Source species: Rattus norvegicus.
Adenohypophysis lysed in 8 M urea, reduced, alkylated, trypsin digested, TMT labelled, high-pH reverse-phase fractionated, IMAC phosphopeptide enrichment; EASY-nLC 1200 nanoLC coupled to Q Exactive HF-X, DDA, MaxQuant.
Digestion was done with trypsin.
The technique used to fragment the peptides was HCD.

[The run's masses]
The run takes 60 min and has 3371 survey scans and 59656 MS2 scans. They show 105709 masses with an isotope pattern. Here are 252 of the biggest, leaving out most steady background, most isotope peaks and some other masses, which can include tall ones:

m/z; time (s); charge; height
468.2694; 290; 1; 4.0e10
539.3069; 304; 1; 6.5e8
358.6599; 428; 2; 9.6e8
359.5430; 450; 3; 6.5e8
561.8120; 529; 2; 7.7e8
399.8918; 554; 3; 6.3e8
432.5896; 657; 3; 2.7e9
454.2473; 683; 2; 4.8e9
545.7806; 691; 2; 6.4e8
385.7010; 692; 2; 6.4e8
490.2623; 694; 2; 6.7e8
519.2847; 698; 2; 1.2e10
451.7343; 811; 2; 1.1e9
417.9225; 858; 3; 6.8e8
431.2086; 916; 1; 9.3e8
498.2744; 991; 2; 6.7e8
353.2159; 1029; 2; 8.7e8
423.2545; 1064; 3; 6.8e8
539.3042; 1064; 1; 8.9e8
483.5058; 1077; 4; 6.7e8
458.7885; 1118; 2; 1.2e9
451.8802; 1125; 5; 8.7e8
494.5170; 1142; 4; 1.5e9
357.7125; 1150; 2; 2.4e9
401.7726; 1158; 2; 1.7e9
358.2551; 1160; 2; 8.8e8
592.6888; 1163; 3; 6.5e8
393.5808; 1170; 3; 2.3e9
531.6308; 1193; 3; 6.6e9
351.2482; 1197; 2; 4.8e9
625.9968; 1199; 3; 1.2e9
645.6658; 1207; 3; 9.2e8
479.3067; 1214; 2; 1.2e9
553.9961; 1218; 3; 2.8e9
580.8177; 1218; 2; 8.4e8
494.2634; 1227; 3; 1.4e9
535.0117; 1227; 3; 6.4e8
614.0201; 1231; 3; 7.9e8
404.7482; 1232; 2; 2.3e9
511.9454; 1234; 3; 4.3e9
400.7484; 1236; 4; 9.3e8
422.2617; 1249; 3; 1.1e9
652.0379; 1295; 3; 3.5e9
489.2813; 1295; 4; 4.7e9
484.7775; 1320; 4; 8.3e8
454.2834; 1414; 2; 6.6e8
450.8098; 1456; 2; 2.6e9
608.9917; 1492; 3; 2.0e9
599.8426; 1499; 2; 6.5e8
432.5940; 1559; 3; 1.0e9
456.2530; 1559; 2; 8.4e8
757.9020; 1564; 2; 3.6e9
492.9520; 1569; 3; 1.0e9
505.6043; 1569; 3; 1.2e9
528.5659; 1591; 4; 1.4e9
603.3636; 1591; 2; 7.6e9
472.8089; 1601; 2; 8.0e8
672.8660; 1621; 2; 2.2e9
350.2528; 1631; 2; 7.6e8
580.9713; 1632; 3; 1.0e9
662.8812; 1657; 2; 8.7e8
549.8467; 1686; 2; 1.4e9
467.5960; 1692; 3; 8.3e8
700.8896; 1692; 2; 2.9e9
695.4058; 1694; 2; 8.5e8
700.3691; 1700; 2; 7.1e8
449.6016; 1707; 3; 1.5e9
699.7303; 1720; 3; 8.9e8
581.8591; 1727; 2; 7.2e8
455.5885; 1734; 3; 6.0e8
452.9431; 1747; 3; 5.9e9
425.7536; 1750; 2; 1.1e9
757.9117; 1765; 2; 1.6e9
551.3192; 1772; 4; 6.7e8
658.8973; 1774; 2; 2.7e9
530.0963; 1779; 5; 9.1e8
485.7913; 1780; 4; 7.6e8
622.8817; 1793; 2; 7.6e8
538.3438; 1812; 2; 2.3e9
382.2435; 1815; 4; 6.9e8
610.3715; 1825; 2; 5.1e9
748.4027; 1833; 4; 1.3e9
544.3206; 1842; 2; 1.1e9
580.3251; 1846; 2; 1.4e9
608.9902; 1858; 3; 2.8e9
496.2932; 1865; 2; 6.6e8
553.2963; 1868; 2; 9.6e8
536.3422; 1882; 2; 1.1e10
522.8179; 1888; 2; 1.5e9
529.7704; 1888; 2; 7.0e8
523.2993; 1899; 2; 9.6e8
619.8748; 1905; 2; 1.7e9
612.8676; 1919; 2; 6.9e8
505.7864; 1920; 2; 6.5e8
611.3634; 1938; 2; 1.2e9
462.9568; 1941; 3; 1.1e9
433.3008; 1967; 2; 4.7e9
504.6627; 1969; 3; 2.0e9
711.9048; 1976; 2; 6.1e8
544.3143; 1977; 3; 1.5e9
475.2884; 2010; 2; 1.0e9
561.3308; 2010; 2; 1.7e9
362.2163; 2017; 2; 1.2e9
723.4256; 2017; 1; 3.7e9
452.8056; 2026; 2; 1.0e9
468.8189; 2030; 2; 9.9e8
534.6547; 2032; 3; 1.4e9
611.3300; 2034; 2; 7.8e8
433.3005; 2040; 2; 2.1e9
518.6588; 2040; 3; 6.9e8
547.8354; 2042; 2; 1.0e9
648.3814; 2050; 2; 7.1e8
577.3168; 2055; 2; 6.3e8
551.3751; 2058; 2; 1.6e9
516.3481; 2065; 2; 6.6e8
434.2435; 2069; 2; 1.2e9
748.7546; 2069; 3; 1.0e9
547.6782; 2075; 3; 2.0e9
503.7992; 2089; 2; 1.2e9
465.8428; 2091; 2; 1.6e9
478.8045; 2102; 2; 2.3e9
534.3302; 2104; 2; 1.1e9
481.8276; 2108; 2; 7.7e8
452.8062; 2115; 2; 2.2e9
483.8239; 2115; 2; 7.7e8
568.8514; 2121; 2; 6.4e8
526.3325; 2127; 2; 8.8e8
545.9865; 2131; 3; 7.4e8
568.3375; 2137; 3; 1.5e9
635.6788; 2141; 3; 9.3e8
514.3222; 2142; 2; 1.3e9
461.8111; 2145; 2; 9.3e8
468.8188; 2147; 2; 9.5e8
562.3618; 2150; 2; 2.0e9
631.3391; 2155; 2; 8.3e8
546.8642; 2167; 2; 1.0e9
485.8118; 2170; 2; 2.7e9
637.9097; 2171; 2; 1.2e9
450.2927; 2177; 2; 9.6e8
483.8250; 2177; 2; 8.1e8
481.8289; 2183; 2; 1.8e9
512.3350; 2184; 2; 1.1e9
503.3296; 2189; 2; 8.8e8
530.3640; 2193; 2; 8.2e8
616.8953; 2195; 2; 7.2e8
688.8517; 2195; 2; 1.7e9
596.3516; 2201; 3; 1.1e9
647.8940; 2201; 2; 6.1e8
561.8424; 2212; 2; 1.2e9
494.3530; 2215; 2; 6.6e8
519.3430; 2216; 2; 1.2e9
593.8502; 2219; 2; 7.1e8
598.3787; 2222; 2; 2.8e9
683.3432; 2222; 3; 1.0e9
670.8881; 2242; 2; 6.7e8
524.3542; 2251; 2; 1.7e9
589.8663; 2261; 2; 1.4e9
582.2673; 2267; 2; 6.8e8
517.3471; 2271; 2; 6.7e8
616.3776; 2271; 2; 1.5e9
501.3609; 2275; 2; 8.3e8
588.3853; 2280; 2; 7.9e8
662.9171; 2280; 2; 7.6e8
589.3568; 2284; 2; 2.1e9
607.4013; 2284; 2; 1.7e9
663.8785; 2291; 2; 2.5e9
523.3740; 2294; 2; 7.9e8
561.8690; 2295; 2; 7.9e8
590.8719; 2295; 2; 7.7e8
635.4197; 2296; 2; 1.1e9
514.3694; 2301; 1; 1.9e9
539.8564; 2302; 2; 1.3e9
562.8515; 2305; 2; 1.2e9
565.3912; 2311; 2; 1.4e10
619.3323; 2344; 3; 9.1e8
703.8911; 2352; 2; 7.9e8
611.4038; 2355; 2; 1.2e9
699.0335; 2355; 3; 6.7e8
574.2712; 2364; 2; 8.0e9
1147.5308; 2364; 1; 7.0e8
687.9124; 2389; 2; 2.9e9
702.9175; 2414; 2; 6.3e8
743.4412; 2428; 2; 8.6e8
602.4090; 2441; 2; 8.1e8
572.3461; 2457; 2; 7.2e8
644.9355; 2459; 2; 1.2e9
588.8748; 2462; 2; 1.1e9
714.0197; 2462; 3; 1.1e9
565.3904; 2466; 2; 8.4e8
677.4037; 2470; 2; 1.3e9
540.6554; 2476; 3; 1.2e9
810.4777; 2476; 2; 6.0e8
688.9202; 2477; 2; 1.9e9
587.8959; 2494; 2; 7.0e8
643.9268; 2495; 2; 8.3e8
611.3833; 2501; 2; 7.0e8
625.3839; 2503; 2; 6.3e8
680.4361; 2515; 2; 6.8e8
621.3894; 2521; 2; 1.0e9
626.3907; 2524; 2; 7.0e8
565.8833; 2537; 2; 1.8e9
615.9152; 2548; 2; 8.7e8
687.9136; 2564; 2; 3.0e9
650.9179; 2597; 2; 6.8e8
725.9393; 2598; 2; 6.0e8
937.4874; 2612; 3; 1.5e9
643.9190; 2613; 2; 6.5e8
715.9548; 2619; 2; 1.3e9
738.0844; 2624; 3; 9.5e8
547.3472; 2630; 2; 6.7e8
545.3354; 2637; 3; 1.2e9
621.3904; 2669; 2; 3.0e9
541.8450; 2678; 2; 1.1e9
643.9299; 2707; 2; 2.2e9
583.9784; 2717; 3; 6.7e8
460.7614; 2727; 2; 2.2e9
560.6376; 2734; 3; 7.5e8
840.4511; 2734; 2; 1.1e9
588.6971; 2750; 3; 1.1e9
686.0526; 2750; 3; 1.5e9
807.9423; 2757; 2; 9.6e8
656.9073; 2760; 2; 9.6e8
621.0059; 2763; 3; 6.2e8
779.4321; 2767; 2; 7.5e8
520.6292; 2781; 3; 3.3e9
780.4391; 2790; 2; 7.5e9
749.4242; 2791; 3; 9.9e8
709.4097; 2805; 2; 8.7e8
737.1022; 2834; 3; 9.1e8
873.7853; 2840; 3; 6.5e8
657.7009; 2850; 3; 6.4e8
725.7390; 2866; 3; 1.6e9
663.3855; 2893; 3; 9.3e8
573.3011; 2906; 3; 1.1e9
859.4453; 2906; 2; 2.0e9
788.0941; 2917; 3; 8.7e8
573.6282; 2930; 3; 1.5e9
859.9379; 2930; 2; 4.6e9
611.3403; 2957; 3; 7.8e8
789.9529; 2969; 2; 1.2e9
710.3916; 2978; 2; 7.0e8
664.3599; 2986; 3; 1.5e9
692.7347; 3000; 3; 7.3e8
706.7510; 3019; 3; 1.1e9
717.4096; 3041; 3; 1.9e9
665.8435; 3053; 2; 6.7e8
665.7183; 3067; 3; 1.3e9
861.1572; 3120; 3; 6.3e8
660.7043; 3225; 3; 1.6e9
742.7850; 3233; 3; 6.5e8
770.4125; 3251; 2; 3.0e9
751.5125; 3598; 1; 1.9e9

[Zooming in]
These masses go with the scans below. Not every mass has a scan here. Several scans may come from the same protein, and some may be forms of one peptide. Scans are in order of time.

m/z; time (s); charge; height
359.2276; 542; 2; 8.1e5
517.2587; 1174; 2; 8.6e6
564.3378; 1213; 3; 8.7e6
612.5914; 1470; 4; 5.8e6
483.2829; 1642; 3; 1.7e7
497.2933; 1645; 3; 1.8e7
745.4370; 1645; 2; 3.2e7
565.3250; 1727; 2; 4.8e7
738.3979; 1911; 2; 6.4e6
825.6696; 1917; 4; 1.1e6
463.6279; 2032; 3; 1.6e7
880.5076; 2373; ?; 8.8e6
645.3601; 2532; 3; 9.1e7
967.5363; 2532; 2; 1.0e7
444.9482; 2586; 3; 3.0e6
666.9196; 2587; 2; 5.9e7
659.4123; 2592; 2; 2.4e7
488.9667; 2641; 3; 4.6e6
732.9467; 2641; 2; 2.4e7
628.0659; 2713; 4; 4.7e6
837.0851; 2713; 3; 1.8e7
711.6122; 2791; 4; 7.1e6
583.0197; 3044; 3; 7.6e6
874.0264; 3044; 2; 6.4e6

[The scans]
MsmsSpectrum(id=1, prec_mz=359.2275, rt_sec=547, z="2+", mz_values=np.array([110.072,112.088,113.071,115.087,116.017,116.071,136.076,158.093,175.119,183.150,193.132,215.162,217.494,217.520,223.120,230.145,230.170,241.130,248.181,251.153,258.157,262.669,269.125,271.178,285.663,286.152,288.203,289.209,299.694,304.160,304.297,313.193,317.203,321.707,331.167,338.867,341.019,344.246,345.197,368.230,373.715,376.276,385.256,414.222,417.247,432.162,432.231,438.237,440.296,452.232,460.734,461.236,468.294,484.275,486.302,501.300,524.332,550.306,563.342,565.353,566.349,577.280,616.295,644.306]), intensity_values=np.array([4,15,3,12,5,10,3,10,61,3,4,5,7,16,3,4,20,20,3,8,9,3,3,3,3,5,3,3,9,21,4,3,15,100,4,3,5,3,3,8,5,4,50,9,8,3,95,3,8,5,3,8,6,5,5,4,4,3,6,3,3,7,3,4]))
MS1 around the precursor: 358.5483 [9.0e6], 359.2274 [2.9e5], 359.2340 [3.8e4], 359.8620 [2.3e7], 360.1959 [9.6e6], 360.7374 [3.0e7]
Likeliest peptide: none found

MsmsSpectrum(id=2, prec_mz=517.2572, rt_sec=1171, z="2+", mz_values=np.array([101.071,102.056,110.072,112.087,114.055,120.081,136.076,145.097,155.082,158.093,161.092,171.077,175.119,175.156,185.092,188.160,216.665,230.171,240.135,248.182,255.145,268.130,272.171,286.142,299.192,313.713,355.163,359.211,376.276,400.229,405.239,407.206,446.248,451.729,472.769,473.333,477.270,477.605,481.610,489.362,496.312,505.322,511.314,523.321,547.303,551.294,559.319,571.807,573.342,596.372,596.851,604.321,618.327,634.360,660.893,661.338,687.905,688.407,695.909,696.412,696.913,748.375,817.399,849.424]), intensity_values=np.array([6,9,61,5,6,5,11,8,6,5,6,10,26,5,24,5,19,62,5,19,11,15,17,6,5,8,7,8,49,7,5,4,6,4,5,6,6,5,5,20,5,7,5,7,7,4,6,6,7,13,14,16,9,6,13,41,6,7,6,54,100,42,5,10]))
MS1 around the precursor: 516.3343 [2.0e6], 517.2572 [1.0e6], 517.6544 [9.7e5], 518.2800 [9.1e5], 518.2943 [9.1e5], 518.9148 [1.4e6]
Likeliest peptide: (+42.01)-AATSGGFQPR
Estimated confidence: 99%
Other candidates: none
From: 18S rRNA (pseudouridine(1248)-N1)-methyltransferase (Emg1, A6ILJ1)
Explained peaks:
immonium Q: 101.071
immonium R-NH3: 112.087
b_1: 114.055
immonium F: 120.081
y_1-NH3: 158.093
y_1: 175.119
b_2: 185.092
y_2-NH3: 255.145
b_3-H2O: 268.130
y_2: 272.171
b_3: 286.142
b_4-H2O: 355.163
y_3: 400.229
y_9-H2O++: 451.729
y_4: 547.303
y_5: 604.321
y_6: 661.338
y_7: 748.375
y_8: 849.424

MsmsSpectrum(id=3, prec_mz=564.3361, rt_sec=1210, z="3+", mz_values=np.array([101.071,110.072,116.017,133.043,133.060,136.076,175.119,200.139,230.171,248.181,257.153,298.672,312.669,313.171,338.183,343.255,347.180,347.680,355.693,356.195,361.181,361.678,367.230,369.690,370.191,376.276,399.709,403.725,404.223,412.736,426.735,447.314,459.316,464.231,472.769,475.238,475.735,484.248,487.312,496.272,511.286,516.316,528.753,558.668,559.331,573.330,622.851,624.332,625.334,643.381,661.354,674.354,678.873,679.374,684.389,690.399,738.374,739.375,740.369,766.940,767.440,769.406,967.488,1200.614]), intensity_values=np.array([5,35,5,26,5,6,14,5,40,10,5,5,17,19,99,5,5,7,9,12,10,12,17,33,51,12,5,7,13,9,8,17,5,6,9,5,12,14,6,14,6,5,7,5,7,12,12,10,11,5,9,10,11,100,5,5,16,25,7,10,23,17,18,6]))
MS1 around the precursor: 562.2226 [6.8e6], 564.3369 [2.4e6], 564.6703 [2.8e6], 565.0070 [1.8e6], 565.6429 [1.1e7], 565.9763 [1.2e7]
Likeliest peptide: no confident match

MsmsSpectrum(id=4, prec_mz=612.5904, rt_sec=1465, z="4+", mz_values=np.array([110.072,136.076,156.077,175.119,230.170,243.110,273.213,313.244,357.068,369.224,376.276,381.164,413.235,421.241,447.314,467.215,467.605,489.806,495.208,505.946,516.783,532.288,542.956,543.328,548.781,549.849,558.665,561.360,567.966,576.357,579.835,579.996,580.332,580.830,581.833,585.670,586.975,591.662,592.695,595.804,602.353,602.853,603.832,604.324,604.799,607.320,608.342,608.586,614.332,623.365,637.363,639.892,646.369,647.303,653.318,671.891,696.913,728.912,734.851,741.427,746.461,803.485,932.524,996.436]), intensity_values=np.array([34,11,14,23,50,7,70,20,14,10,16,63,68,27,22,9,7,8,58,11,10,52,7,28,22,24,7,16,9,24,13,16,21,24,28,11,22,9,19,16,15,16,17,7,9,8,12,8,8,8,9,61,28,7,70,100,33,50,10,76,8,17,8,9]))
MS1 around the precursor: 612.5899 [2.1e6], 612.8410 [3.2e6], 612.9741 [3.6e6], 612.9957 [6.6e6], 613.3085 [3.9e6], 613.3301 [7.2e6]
Likeliest peptide: (+229.16)-K(+229.16)EVYPESHSEGGLEAK(+229.16)
Estimated confidence: 99%
Other candidates: none
From: Armadillo repeat-containing X-linked protein 1 (Armcx1, Q5U310)
Explained peaks:
immonium H: 110.072
immonium Y: 136.076
intact tag: 230.170
y_1: 376.276
y_2: 447.314
b_4++: 489.806
b_9+++: 505.946
b_11+++: 567.966
y_3: 576.357
b_12+++: 586.975
b_6++: 602.853
b_7-H2O++: 637.363
b_7++: 646.369
y_5: 746.461
y_6: 803.485
y_7: 932.524

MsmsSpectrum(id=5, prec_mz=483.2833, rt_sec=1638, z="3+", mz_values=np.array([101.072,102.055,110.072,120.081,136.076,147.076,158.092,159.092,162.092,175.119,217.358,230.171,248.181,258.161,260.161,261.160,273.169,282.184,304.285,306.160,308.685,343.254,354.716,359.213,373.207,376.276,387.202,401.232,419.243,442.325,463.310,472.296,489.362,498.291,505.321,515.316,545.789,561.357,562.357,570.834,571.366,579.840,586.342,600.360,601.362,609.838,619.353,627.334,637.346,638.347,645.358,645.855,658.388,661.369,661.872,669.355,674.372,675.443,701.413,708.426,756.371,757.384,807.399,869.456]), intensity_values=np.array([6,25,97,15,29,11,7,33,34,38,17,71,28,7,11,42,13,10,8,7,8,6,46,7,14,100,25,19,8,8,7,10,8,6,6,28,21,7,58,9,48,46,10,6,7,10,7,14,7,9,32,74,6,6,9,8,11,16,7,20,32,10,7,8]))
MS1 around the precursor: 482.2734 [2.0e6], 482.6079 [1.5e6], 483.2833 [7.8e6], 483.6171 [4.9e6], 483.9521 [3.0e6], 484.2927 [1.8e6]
Likeliest peptide: (+229.16)-EREELWK(+229.16)
Estimated confidence: 99%
Other candidates: none
From: Serine/threonine-protein phosphatase 2A 56 kDa regulatory subunit (Ppp2r5e, A0ABK0LBC2)
Explained peaks:
immonium E: 102.055
immonium W: 159.092
intact tag: 230.171
b_2++: 258.161
y_2-NH3++: 273.169
b_1: 359.213
y_1: 376.276
b_4++: 387.202
b_2-NH3: 498.291
b_2: 515.316
y_2: 562.357
b_3-NH3: 627.334
y_3: 675.443
b_4-NH3: 756.371
b_5-NH3: 869.456

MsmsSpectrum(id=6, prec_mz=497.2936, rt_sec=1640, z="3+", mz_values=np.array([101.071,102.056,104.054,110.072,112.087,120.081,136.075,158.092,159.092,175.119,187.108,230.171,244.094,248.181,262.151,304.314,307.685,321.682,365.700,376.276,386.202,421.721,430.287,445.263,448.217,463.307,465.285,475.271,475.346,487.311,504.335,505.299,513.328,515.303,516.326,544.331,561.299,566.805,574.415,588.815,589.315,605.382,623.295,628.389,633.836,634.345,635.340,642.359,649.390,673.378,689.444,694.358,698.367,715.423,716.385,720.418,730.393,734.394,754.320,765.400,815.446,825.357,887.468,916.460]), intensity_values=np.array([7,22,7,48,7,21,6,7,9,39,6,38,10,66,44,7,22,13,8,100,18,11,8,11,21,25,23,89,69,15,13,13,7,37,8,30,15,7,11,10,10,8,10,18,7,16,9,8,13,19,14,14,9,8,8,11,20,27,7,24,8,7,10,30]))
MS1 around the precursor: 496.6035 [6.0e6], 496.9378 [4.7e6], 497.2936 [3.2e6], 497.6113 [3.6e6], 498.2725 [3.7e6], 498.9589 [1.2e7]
Likeliest peptide: (+229.16)-ASGVEGADVVK(+229.16)
Estimated confidence: 99%
Other candidates: none
From: Hexokinase-1 (Hk1, P05708)
Explained peaks:
immonium E: 102.056
intact tag: 230.171
internal GAD: 244.094
y_1: 376.276
b_3: 445.263
y_2: 475.346
b_4: 544.331
y_3: 574.415
b_5: 673.378
y_4: 689.444
b_6: 730.393
b_8: 916.460
Probably mixed in: (+229.16)-VADISGDTQK(+229.16) [z=3] - y_2 504.335, b_3 515.303, y_3 605.382, b_4 628.389, b_5 715.423, b_7 887.468

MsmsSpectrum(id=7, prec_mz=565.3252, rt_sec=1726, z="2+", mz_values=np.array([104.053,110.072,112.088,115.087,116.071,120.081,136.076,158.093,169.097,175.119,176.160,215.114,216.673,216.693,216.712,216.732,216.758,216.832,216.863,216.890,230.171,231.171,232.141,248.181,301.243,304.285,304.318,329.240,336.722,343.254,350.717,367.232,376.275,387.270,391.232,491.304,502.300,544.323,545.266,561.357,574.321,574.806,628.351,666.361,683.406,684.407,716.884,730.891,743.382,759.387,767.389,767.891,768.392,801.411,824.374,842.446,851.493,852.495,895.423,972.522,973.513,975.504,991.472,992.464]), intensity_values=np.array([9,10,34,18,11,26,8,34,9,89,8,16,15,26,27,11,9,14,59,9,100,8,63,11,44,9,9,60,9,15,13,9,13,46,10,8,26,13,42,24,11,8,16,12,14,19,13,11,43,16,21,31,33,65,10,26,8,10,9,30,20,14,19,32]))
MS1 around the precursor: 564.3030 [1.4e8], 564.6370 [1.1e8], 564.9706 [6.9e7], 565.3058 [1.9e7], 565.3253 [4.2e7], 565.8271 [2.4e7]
Likeliest peptide: (+229.16)-VPSDDVLR
Estimated confidence: 65%
Other candidates: another sequence or form, probability 35%
From: Interferon-induced, double-stranded RNA-activated protein kinase (Eif2ak2, Q63184), if the peptide is right
Explained peaks:
immonium R-NH3: 112.088
y_1-NH3: 158.093
y_1: 175.119
intact tag: 230.171
a_1: 301.243
b_1: 329.240
y_3: 387.270
y_4: 502.300
b_4: 628.351
b_5: 743.382
y_7: 801.411
b_6: 842.446

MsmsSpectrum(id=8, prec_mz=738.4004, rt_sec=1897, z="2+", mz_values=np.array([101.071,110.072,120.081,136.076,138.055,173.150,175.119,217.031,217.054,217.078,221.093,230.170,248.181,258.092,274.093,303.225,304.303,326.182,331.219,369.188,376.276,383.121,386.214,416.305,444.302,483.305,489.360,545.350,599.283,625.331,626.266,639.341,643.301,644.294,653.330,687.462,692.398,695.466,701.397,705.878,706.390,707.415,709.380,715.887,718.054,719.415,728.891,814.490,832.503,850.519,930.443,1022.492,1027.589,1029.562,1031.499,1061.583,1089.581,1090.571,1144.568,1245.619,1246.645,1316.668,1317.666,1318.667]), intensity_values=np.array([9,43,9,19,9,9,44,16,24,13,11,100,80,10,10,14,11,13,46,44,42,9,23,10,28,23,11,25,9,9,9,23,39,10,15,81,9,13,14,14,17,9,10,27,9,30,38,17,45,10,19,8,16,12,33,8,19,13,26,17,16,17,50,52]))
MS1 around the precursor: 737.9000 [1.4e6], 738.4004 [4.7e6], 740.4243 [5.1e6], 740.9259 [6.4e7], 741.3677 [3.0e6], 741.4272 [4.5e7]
Likeliest peptide: (+229.16)-TLTSSLPC(+57.02)PGGR with an M+1 precursor
Estimated confidence: 99%
Other candidates: none
From: Armadillo repeat-containing X-linked protein 1 (Armcx1, Q5U310)
Explained peaks:
y_1: 175.119
intact tag: 230.170
a_1: 303.225
b_1: 331.219
y_4-NH3: 369.188
y_4: 386.214
a_2: 416.305
b_2: 444.302
b_3: 545.350
y_6-NH3: 626.266
y_6: 643.301
b_5-H2O: 701.397
b_5: 719.415
precursor-H2O++: 728.891
b_6-H2O: 814.490
b_6: 832.503
y_9: 930.443
y_10: 1031.499
a_8: 1061.583
b_8: 1089.581
y_11: 1144.568

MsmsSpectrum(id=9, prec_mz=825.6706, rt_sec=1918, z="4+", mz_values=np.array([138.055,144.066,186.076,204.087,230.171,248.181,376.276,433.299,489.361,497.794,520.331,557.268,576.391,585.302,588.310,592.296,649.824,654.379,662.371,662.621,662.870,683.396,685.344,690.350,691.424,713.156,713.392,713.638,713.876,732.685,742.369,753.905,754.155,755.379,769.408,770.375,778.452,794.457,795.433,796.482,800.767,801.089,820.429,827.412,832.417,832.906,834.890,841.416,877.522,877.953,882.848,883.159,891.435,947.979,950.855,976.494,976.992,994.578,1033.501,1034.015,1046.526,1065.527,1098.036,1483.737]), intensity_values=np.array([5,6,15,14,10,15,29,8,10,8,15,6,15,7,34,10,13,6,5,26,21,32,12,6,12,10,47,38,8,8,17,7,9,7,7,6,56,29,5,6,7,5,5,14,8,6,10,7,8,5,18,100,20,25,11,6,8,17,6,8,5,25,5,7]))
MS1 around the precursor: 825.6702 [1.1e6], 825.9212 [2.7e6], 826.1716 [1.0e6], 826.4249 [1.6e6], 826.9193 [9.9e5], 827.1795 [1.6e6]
Likeliest peptide: (+229.16)-NPEGQGPHHPVEC(+57.02)LIGNENNVSDSIK(+229.16)
Estimated confidence: 99%
Other candidates: none
From: Cordon-bleu WH2 repeat protein-like 1 (Cobll1, A0ABK0LX00)
Explained peaks:
intact tag: 230.171
y_1: 376.276
y_2: 489.361
y_3: 576.391
b_9++: 592.296
b_11++: 690.350
y_4: 691.424
b_5: 755.379
b_19+++: 770.375
y_5: 778.452
b_13++: 834.890
b_21+++: 841.416
y_6: 877.522
b_14++: 891.435
b_15++: 947.979
b_16++: 976.494
b_16++ isotope: 976.992
b_17++: 1033.501
b_8: 1046.526
b_18++: 1098.036

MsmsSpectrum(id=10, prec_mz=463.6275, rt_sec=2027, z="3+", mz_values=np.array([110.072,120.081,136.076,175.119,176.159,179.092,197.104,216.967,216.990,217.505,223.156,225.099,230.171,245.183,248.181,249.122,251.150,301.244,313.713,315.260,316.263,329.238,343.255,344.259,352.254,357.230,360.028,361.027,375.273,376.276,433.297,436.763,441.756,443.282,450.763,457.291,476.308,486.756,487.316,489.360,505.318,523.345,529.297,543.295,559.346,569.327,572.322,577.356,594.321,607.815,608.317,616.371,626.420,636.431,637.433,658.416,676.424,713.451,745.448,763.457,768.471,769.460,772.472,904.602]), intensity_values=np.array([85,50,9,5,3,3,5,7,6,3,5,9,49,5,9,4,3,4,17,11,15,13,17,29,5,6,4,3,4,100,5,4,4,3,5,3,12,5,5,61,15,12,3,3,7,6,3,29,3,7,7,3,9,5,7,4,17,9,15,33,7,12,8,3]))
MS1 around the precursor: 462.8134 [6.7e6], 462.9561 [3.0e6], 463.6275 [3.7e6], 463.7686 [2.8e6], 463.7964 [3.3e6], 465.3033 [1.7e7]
Likeliest peptide: (+229.16)-VFTVSHIK(+229.16)
Estimated confidence: 99%
Other candidates: none
From: Synaptic vesicle glycoprotein 2B (Sv2b, Q63564)
Explained peaks:
immonium H: 110.072
immonium F: 120.081
internal SH-CO: 197.104
internal HI-CO: 223.156
internal SH: 225.099
intact tag: 230.171
y_2++: 245.183
internal FT: 249.122
internal HI: 251.150
a_1: 301.244
y_3++: 313.713
b_1: 329.238
y_4++: 357.230
y_1: 376.276
b_6-H2O++: 441.756
b_6++: 450.763
y_6++: 457.291
b_2: 476.308
y_2: 489.360
b_3-H2O: 559.346
b_3: 577.356
y_3: 626.420
b_4-H2O: 658.416
b_4: 676.424
y_4: 713.451
b_5-H2O: 745.448
b_5: 763.457

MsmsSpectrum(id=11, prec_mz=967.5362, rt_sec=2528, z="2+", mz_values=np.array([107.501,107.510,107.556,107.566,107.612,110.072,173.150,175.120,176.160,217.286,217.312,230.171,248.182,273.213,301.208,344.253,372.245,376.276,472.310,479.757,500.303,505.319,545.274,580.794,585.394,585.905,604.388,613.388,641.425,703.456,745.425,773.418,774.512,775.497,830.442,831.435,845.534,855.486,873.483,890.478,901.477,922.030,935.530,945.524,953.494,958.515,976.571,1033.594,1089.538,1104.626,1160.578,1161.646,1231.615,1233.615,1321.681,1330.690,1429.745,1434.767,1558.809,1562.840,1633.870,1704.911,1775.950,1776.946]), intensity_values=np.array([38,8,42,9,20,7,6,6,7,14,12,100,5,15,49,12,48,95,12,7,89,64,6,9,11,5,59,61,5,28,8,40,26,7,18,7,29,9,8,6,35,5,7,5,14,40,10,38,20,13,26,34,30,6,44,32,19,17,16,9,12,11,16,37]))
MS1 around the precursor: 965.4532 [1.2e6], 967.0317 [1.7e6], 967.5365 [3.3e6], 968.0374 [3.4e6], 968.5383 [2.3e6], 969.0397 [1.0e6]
Likeliest peptide: (+229.16)-AAQLC(+57.02)GAGMAAVVEK(+229.16)
Estimated confidence: 99%
Other candidates: none
From: Hexokinase-1 (Hk1, P05708)
Explained peaks:
intact tag: 230.171
a_1: 273.213
b_1: 301.208
a_2: 344.253
b_2: 372.245
y_1: 376.276
a_3: 472.310
b_3: 500.303
y_2: 505.319
a_4: 585.394
y_3: 604.388
b_4: 613.388
y_4: 703.456
a_5: 745.425
b_5: 773.418
b_6: 830.442
y_6: 845.534
a_7: 873.483
b_7: 901.477
y_7: 976.571
y_8: 1033.594
b_9: 1089.538
y_9: 1104.626
b_10: 1160.578
y_10: 1161.646
b_11: 1231.615
y_11: 1321.681
b_12: 1330.690
b_13: 1429.745
y_12: 1434.767
y_13: 1562.840
y_14: 1633.870

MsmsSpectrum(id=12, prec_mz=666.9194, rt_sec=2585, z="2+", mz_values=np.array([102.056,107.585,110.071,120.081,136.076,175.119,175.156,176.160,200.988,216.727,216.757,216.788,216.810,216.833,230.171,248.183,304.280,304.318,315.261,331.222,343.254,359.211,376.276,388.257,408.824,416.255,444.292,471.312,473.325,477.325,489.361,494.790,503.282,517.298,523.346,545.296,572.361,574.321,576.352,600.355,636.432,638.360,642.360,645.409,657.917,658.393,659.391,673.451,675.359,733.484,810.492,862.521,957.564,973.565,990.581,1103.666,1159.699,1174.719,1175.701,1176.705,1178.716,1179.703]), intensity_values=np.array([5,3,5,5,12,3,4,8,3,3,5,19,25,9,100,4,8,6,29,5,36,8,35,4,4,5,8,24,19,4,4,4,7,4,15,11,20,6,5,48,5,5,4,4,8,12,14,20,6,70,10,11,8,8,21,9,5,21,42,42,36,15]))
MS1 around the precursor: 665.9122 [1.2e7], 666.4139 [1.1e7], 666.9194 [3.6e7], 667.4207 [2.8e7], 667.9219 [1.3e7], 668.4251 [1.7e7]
Likeliest peptide: (+229.16)-IQEPLFK(+229.16)
Estimated confidence: 99%
Other candidates: none
From: Serine/threonine-protein phosphatase 2A 56 kDa regulatory subunit (Ppp2r5e, A0ABK0LBC2)
Explained peaks:
immonium E: 102.056
immonium F: 120.081
intact tag: 230.171
a_1: 315.261
b_1: 343.254
y_1: 376.276
b_2: 471.312
y_2: 523.346
a_3: 572.361
b_3: 600.355
y_3: 636.432
precursor-H2O++: 657.917
y_4: 733.484
b_5: 810.492
y_5: 862.521
b_6: 957.564
y_6-NH3: 973.565
y_6: 990.581

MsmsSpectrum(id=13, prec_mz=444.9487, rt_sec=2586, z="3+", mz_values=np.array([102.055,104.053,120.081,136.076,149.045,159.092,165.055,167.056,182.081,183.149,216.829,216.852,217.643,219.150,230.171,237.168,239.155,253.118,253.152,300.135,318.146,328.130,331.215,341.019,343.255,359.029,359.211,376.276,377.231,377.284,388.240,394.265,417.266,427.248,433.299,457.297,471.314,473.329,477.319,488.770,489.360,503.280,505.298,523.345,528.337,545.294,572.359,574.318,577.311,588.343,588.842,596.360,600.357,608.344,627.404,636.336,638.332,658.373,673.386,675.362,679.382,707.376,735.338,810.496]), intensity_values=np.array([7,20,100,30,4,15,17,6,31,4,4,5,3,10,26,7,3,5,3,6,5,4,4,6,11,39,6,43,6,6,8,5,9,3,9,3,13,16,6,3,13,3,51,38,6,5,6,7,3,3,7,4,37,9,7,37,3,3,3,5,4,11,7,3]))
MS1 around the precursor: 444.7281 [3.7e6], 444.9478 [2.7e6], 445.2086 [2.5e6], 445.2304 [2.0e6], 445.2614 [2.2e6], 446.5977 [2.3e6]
Same neutral mass as scan 12, in a different charge state and at about the same time. The peaks in common include scan 12's b_1, b_2, b_3, b_5, y_1 and y_2.
Likeliest peptide: (+229.16)-IQEPLFK(+229.16)
Estimated confidence: 99%
Other candidates: none
From: Serine/threonine-protein phosphatase 2A 56 kDa regulatory subunit (Ppp2r5e, A0ABK0LBC2)
Explained peaks:
immonium E: 102.055
immonium F: 120.081
intact tag: 230.171
b_1: 343.255
y_1: 376.276
b_2: 471.314
y_2: 523.345
a_3: 572.359
b_3: 600.357
b_5: 810.496

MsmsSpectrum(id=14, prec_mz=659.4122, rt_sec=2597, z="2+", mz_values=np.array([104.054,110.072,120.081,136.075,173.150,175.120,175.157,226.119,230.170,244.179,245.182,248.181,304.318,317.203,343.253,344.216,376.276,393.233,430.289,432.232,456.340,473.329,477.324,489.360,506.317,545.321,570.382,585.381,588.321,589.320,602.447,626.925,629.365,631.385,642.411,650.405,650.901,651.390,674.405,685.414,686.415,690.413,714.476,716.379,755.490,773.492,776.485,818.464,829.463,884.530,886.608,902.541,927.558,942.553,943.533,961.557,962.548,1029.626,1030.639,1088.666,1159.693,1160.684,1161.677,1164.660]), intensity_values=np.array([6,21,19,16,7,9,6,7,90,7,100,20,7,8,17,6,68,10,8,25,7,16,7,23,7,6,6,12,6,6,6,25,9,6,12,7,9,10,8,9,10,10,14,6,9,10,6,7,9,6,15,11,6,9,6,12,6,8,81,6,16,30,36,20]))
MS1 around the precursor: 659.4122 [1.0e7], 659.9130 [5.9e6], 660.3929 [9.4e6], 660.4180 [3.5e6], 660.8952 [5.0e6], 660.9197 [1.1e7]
Likeliest peptide: (+229.16)-SDLGNLLK(+229.16)
Estimated confidence: 99%
Other candidates: none
From: UDP-N-acetylglucosamine--peptide N-acetylglucosaminyltransferase 110 kDa subunit (Ogt, P56558)
Explained peaks:
intact tag: 230.170
b_1: 317.203
y_1: 376.276
b_2: 432.232
y_2: 489.360
b_3: 545.321
y_3: 602.447
precursor-H2O++: 650.405
precursor-NH3++: 650.901
b_5: 716.379
b_6: 829.463
y_6: 886.608
b_7: 942.553

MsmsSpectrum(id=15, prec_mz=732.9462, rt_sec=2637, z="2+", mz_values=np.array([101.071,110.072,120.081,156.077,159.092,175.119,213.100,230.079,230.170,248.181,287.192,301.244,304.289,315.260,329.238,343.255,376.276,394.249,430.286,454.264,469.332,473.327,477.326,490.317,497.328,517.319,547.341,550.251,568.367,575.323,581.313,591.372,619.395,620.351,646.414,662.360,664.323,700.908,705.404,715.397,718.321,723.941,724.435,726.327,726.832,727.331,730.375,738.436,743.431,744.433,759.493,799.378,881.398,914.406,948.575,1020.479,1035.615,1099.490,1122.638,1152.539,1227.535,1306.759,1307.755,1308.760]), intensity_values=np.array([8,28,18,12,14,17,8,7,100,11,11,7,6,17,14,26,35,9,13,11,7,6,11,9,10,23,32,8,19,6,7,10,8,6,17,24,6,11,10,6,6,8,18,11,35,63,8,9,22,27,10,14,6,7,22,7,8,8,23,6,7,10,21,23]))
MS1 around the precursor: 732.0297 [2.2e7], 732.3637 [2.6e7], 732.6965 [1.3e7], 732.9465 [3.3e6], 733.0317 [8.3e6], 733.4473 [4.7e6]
Likeliest peptide: (+229.16)-ISSPLFNTK(+229.16)
Estimated confidence: 99%
Other candidates: none
From: UDP-N-acetylglucosamine--peptide N-acetylglucosaminyltransferase 110 kDa subunit (Ogt, P56558)
Explained peaks:
immonium F: 120.081
intact tag: 230.170
a_1: 315.260
b_1: 343.255
y_1: 376.276
b_2: 430.286
y_2: 477.326
b_3: 517.319
y_3: 591.372
precursor-H2O++: 723.941
precursor-NH3++: 724.435
y_4: 738.436
y_6: 948.575
y_7: 1035.615
y_8: 1122.638

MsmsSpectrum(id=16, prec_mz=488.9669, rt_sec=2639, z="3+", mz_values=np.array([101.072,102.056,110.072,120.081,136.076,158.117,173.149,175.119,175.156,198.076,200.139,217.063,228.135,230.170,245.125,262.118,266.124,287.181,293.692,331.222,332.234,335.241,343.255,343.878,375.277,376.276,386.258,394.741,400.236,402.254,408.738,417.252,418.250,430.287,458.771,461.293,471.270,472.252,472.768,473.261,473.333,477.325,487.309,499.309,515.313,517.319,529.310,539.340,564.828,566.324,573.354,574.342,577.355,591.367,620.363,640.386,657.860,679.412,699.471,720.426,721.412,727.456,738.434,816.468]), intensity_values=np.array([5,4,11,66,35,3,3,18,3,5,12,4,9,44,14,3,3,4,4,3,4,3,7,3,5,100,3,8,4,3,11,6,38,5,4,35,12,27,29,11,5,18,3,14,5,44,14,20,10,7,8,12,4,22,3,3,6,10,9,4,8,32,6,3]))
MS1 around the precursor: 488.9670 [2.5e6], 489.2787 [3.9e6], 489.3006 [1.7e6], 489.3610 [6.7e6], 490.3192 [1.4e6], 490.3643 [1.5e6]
The same neutral mass as scan 15, at another charge and at about the same time. Shared peaks include that scan's b_1, b_2, b_3, y_1, y_2, y_3 and y_4.
Likeliest peptide: (+229.16)-ISSPLFNTK(+229.16)
Estimated confidence: 99%
Other candidates: none
From: UDP-N-acetylglucosamine--peptide N-acetylglucosaminyltransferase 110 kDa subunit (Ogt, P56558)
Explained peaks:
immonium F: 120.081
intact tag: 230.170
internal FN: 262.118
y_3-H2O++: 287.181
b_1: 343.255
y_1: 376.276
b_2: 430.287
y_2: 477.325
b_3-H2O: 499.309
b_3: 517.319
y_3-H2O: 573.354
y_3-NH3: 574.342
y_3: 591.367
y_4-H2O: 720.426
y_4-NH3: 721.412
b_5: 727.456
y_4: 738.434
Probably mixed in: (+229.16)-AQHLHQLAADTYK(+229.16) [z=4] - y_2 539.340, b_3 566.324, y_3 640.386, b_4 679.412, b_5 816.468

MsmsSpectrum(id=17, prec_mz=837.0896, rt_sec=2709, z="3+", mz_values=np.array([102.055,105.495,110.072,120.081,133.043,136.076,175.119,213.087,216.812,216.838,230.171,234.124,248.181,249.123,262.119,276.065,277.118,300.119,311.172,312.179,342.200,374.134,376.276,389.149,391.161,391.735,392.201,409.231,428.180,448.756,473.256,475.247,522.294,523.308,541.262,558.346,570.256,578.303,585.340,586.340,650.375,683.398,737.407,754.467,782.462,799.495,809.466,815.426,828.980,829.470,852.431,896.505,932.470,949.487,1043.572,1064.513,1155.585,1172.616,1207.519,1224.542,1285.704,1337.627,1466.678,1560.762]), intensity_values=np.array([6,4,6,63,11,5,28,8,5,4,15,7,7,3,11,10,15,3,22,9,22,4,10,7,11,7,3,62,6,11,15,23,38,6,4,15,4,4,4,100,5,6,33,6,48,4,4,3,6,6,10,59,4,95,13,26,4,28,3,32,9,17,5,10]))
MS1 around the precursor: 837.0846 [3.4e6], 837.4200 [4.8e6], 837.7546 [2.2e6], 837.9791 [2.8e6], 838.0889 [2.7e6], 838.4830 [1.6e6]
Likeliest peptide: (+229.16)-ENLPVNFELC(+57.02)DPDSQLPHR
Estimated confidence: 90%
Other candidates: none
From: Interferon-induced, double-stranded RNA-activated protein kinase (Eif2ak2, Q63184)
Explained peaks:
immonium E: 102.055
immonium H: 110.072
immonium F: 120.081
immonium C(cam): 133.043
y_1: 175.119
internal DP: 213.087
intact tag: 230.171
internal NF-CO: 234.124
internal FE-CO: 249.123
internal NF: 262.119
internal C(+57.02)D: 276.065
internal FE: 277.118
internal PDS: 300.119
internal PVN: 311.172
y_2: 312.179
internal LC(+57.02)D: 389.149
internal NFE: 391.161
y_3-NH3: 392.201
y_3: 409.231
internal PDSQ: 428.180
b_2: 473.256
y_8++: 475.247
internal PDSQL: 541.262
a_3: 558.346
b_3: 586.340
y_5: 650.375
b_4: 683.398
y_6: 737.407
a_5: 754.467
b_5: 782.462
y_7: 852.431
b_6: 896.505
y_8: 949.487
b_7: 1043.572
y_9: 1064.513
b_8-NH3: 1155.585
b_8: 1172.616
y_10-NH3: 1207.519
y_10: 1224.542
b_9: 1285.704
y_11: 1337.627
y_12: 1466.678
b_11: 1560.762

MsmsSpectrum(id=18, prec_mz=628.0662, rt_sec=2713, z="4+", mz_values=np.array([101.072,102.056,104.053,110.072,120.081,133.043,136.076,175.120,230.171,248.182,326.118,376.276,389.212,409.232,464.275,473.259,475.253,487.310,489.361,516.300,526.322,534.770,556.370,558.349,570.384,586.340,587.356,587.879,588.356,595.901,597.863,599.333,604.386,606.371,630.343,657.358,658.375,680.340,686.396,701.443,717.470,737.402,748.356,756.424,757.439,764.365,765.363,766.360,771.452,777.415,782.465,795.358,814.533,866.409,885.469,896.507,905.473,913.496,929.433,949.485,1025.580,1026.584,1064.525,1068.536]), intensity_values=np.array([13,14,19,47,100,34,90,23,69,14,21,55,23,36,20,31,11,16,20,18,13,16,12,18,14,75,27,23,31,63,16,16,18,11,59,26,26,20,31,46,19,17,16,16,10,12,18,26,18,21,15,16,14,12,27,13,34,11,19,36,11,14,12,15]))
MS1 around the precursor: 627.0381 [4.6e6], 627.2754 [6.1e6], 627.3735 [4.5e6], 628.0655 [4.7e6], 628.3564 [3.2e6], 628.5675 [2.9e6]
Same neutral mass as scan 17, in a different charge state and at about the same time. Shared peaks include scan 17's b_5, b_6, y_1, y_3, y_6, y_8, y_8++ and y_9.
Likeliest peptide: (+229.16)-ENLPVNFELC(+57.02)DPDSQLPHR
Estimated confidence: 99%
Other candidates: none
From: Interferon-induced, double-stranded RNA-activated protein kinase (Eif2ak2, Q63184)
Explained peaks:
immonium Q: 101.072
immonium E: 102.056
immonium H: 110.072
immonium F: 120.081
immonium C(cam): 133.043
y_1: 175.120
intact tag: 230.171
y_3: 409.232
b_2: 473.259
y_8++: 475.253
a_3: 558.349
b_3: 586.340
y_6: 737.402
b_5: 782.465
b_6: 896.507
y_8: 949.485
b_7-H2O: 1025.580
b_7-H2O isotope: 1026.584
y_9: 1064.525

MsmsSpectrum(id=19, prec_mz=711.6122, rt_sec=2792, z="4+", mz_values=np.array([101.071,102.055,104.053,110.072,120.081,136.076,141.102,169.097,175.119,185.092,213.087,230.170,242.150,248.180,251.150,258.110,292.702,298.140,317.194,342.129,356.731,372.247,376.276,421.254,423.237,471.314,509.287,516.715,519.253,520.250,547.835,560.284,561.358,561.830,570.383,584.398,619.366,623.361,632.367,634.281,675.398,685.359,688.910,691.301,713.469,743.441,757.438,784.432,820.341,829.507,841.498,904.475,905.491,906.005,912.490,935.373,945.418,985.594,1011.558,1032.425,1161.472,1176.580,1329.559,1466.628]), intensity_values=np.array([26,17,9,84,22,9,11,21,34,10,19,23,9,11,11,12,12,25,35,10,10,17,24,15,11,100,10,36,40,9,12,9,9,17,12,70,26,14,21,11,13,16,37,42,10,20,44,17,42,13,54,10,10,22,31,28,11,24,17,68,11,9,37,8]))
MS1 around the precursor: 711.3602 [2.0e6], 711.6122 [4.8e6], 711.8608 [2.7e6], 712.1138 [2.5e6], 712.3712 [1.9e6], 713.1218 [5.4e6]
Likeliest peptide: (+229.16)-AAVLQELATHLHPAEPDEGDSDAAR with an M+1 precursor
Estimated confidence: 99%
Other candidates: none
From: LRAT domain containing 2 (Lratd2, D3ZV96)
Explained peaks:
immonium Q: 101.071
immonium E: 102.055
immonium H: 110.072
internal PA-CO: 141.102
internal PA: 169.097
y_1: 175.119
internal PD-CO: 185.092
internal PD: 213.087
intact tag: 230.170
internal LQ: 242.150
internal HL: 251.150
internal QE: 258.110
internal PAE: 298.140
y_3: 317.194
internal EPD: 342.129
b_2: 372.247
internal LATH: 423.237
b_3: 471.314
y_10++: 516.715
y_5: 519.253
b_4: 584.398
b_10-H2O++: 623.361
b_10++: 632.367
y_6: 634.281
b_11++: 688.910
y_7: 691.301
b_12++: 757.438
y_8: 820.341
b_6: 841.498
b_15++: 906.005
y_9: 935.373
y_10: 1032.425
y_11: 1161.472
y_13: 1329.559
y_14: 1466.628

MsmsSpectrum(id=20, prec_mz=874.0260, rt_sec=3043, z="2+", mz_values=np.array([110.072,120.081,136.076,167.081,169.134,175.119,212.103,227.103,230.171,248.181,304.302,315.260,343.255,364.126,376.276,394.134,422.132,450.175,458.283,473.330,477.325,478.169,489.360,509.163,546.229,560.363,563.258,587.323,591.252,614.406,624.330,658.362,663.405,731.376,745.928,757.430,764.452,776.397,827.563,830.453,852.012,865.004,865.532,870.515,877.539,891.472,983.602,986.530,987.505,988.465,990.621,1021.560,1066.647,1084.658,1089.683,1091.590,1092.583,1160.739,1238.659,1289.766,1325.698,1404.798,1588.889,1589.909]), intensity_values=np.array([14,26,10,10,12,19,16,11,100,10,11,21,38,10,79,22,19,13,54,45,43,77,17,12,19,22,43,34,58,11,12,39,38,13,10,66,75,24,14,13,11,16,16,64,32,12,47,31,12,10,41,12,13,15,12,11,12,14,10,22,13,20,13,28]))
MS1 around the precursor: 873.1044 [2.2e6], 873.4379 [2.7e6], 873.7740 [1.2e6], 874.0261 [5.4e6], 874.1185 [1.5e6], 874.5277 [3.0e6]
Likeliest peptide: (+229.16)-IDEAVLITWTK(+229.16)
Estimated confidence: 99%
Other candidates: none
From: Hexokinase-1 (Hk1, P05708)
Explained peaks:
intact tag: 230.171
a_1: 315.260
b_1: 343.255
y_1: 376.276
b_2: 458.283
y_2: 477.325
b_3: 587.323
b_4: 658.362
y_3: 663.405
b_5: 757.430
y_4: 764.452
b_6: 870.515
y_5: 877.539
b_7: 983.602
y_6: 990.621
b_8-H2O: 1066.647
b_8: 1084.658
y_7: 1089.683
y_8: 1160.739
y_9: 1289.766
y_10: 1404.798

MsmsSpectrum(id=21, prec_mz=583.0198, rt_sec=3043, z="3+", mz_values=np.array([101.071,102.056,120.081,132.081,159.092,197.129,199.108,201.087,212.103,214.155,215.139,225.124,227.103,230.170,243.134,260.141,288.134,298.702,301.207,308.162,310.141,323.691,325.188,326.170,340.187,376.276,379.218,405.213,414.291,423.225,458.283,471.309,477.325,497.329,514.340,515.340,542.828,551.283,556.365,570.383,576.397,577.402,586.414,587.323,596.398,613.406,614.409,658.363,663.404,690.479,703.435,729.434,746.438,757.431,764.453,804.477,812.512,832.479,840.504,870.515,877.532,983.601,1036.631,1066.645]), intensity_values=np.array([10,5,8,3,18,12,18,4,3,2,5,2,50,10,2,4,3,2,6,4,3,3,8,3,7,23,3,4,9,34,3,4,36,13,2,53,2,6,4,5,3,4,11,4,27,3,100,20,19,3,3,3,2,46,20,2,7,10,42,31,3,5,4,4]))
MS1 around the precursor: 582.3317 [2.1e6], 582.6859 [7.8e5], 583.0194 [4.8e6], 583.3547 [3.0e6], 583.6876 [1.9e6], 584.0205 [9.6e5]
The same neutral mass as scan 20, in a different charge state and at about the same time. Recurring here: that scan's b_5, b_6, b_7, y_1, y_2, y_3, y_4 and y_5.
Likeliest peptide: (+229.16)-IDEAVLITWTK(+229.16)
Estimated confidence: 99%
Other candidates: none
From: Hexokinase-1 (Hk1, P05708)
Explained peaks:
immonium E: 102.056
immonium W: 159.092
intact tag: 230.170
y_3-NH3++: 323.691
y_1: 376.276
b_2: 458.283
y_2: 477.325
b_3: 587.323
b_4: 658.363
y_3: 663.404
a_5: 729.434
y_4-H2O: 746.438
b_5: 757.431
y_4: 764.453
b_6: 870.515
y_5: 877.532
b_7: 983.601
b_8-H2O: 1066.645

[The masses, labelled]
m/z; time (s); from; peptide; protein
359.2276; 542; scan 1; no label; -
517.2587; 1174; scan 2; (+42.01)-AATSGGFQPR; Emg1
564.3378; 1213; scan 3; no label; -
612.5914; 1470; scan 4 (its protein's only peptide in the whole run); (+229.16)-K(+229.16)EVYPESHSEGGLEAK(+229.16); Armcx1 (rests on one peptide)
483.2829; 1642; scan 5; (+229.16)-EREELWK(+229.16); Ppp2r5e
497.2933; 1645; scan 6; (+229.16)-ASGVEGADVVK(+229.16); Hk1
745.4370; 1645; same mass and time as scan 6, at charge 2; (+229.16)-ASGVEGADVVK(+229.16); Hk1
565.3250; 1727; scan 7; (+229.16)-VPSDDVLR (uncertain); Eif2ak2, if the peptide is right
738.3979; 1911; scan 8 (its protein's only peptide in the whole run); (+229.16)-TLTSSLPC(+57.02)PGGR with an M+1 precursor; Armcx1 (rests on one peptide)
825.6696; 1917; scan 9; (+229.16)-NPEGQGPHHPVEC(+57.02)LIGNENNVSDSIK(+229.16); Cobll1
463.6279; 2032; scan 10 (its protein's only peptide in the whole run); (+229.16)-VFTVSHIK(+229.16); Sv2b (rests on one peptide)
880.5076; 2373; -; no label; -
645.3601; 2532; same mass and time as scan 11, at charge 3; (+229.16)-AAQLC(+57.02)GAGMAAVVEK(+229.16); Hk1
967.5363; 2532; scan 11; (+229.16)-AAQLC(+57.02)GAGMAAVVEK(+229.16); Hk1
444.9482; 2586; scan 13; (+229.16)-IQEPLFK(+229.16); Ppp2r5e
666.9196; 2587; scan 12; (+229.16)-IQEPLFK(+229.16); Ppp2r5e
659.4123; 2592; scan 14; (+229.16)-SDLGNLLK(+229.16); Ogt
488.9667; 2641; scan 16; (+229.16)-ISSPLFNTK(+229.16); Ogt
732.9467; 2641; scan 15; (+229.16)-ISSPLFNTK(+229.16); Ogt
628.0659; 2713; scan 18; (+229.16)-ENLPVNFELC(+57.02)DPDSQLPHR; Eif2ak2
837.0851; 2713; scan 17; (+229.16)-ENLPVNFELC(+57.02)DPDSQLPHR; Eif2ak2
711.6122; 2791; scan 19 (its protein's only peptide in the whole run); (+229.16)-AAVLQELATHLHPAEPDEGDSDAAR with an M+1 precursor; Lratd2 (rests on one peptide)
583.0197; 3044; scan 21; (+229.16)-IDEAVLITWTK(+229.16); Hk1
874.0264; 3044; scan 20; (+229.16)-IDEAVLITWTK(+229.16); Hk1

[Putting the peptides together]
- Scans 4 and 8: 2 peptides of Armadillo repeat-containing X-linked protein 1 (Armcx1, Q5U310). These scans cover residues 100-115 and 145-156 of its 461 residues.
- Scans 5, 12 and 13: 2 peptides of Serine/threonine-protein phosphatase 2A 56 kDa regulatory subunit (Ppp2r5e, A0ABK0LBC2). These scans cover residues 340-346 and 442-448 of its 496 residues.
- Scans 6, 11, 20 and 21: 3 peptides of Hexokinase-1 (Hk1, P05708). These scans cover residues 163-173, 177-187 and 830-844 of its 918 residues.
- Scans 14, 15 and 16: 2 peptides of UDP-N-acetylglucosamine--peptide N-acetylglucosaminyltransferase 110 kDa subunit (Ogt, P56558). These scans cover residues 151-158 and 992-1000 of its 1036 residues.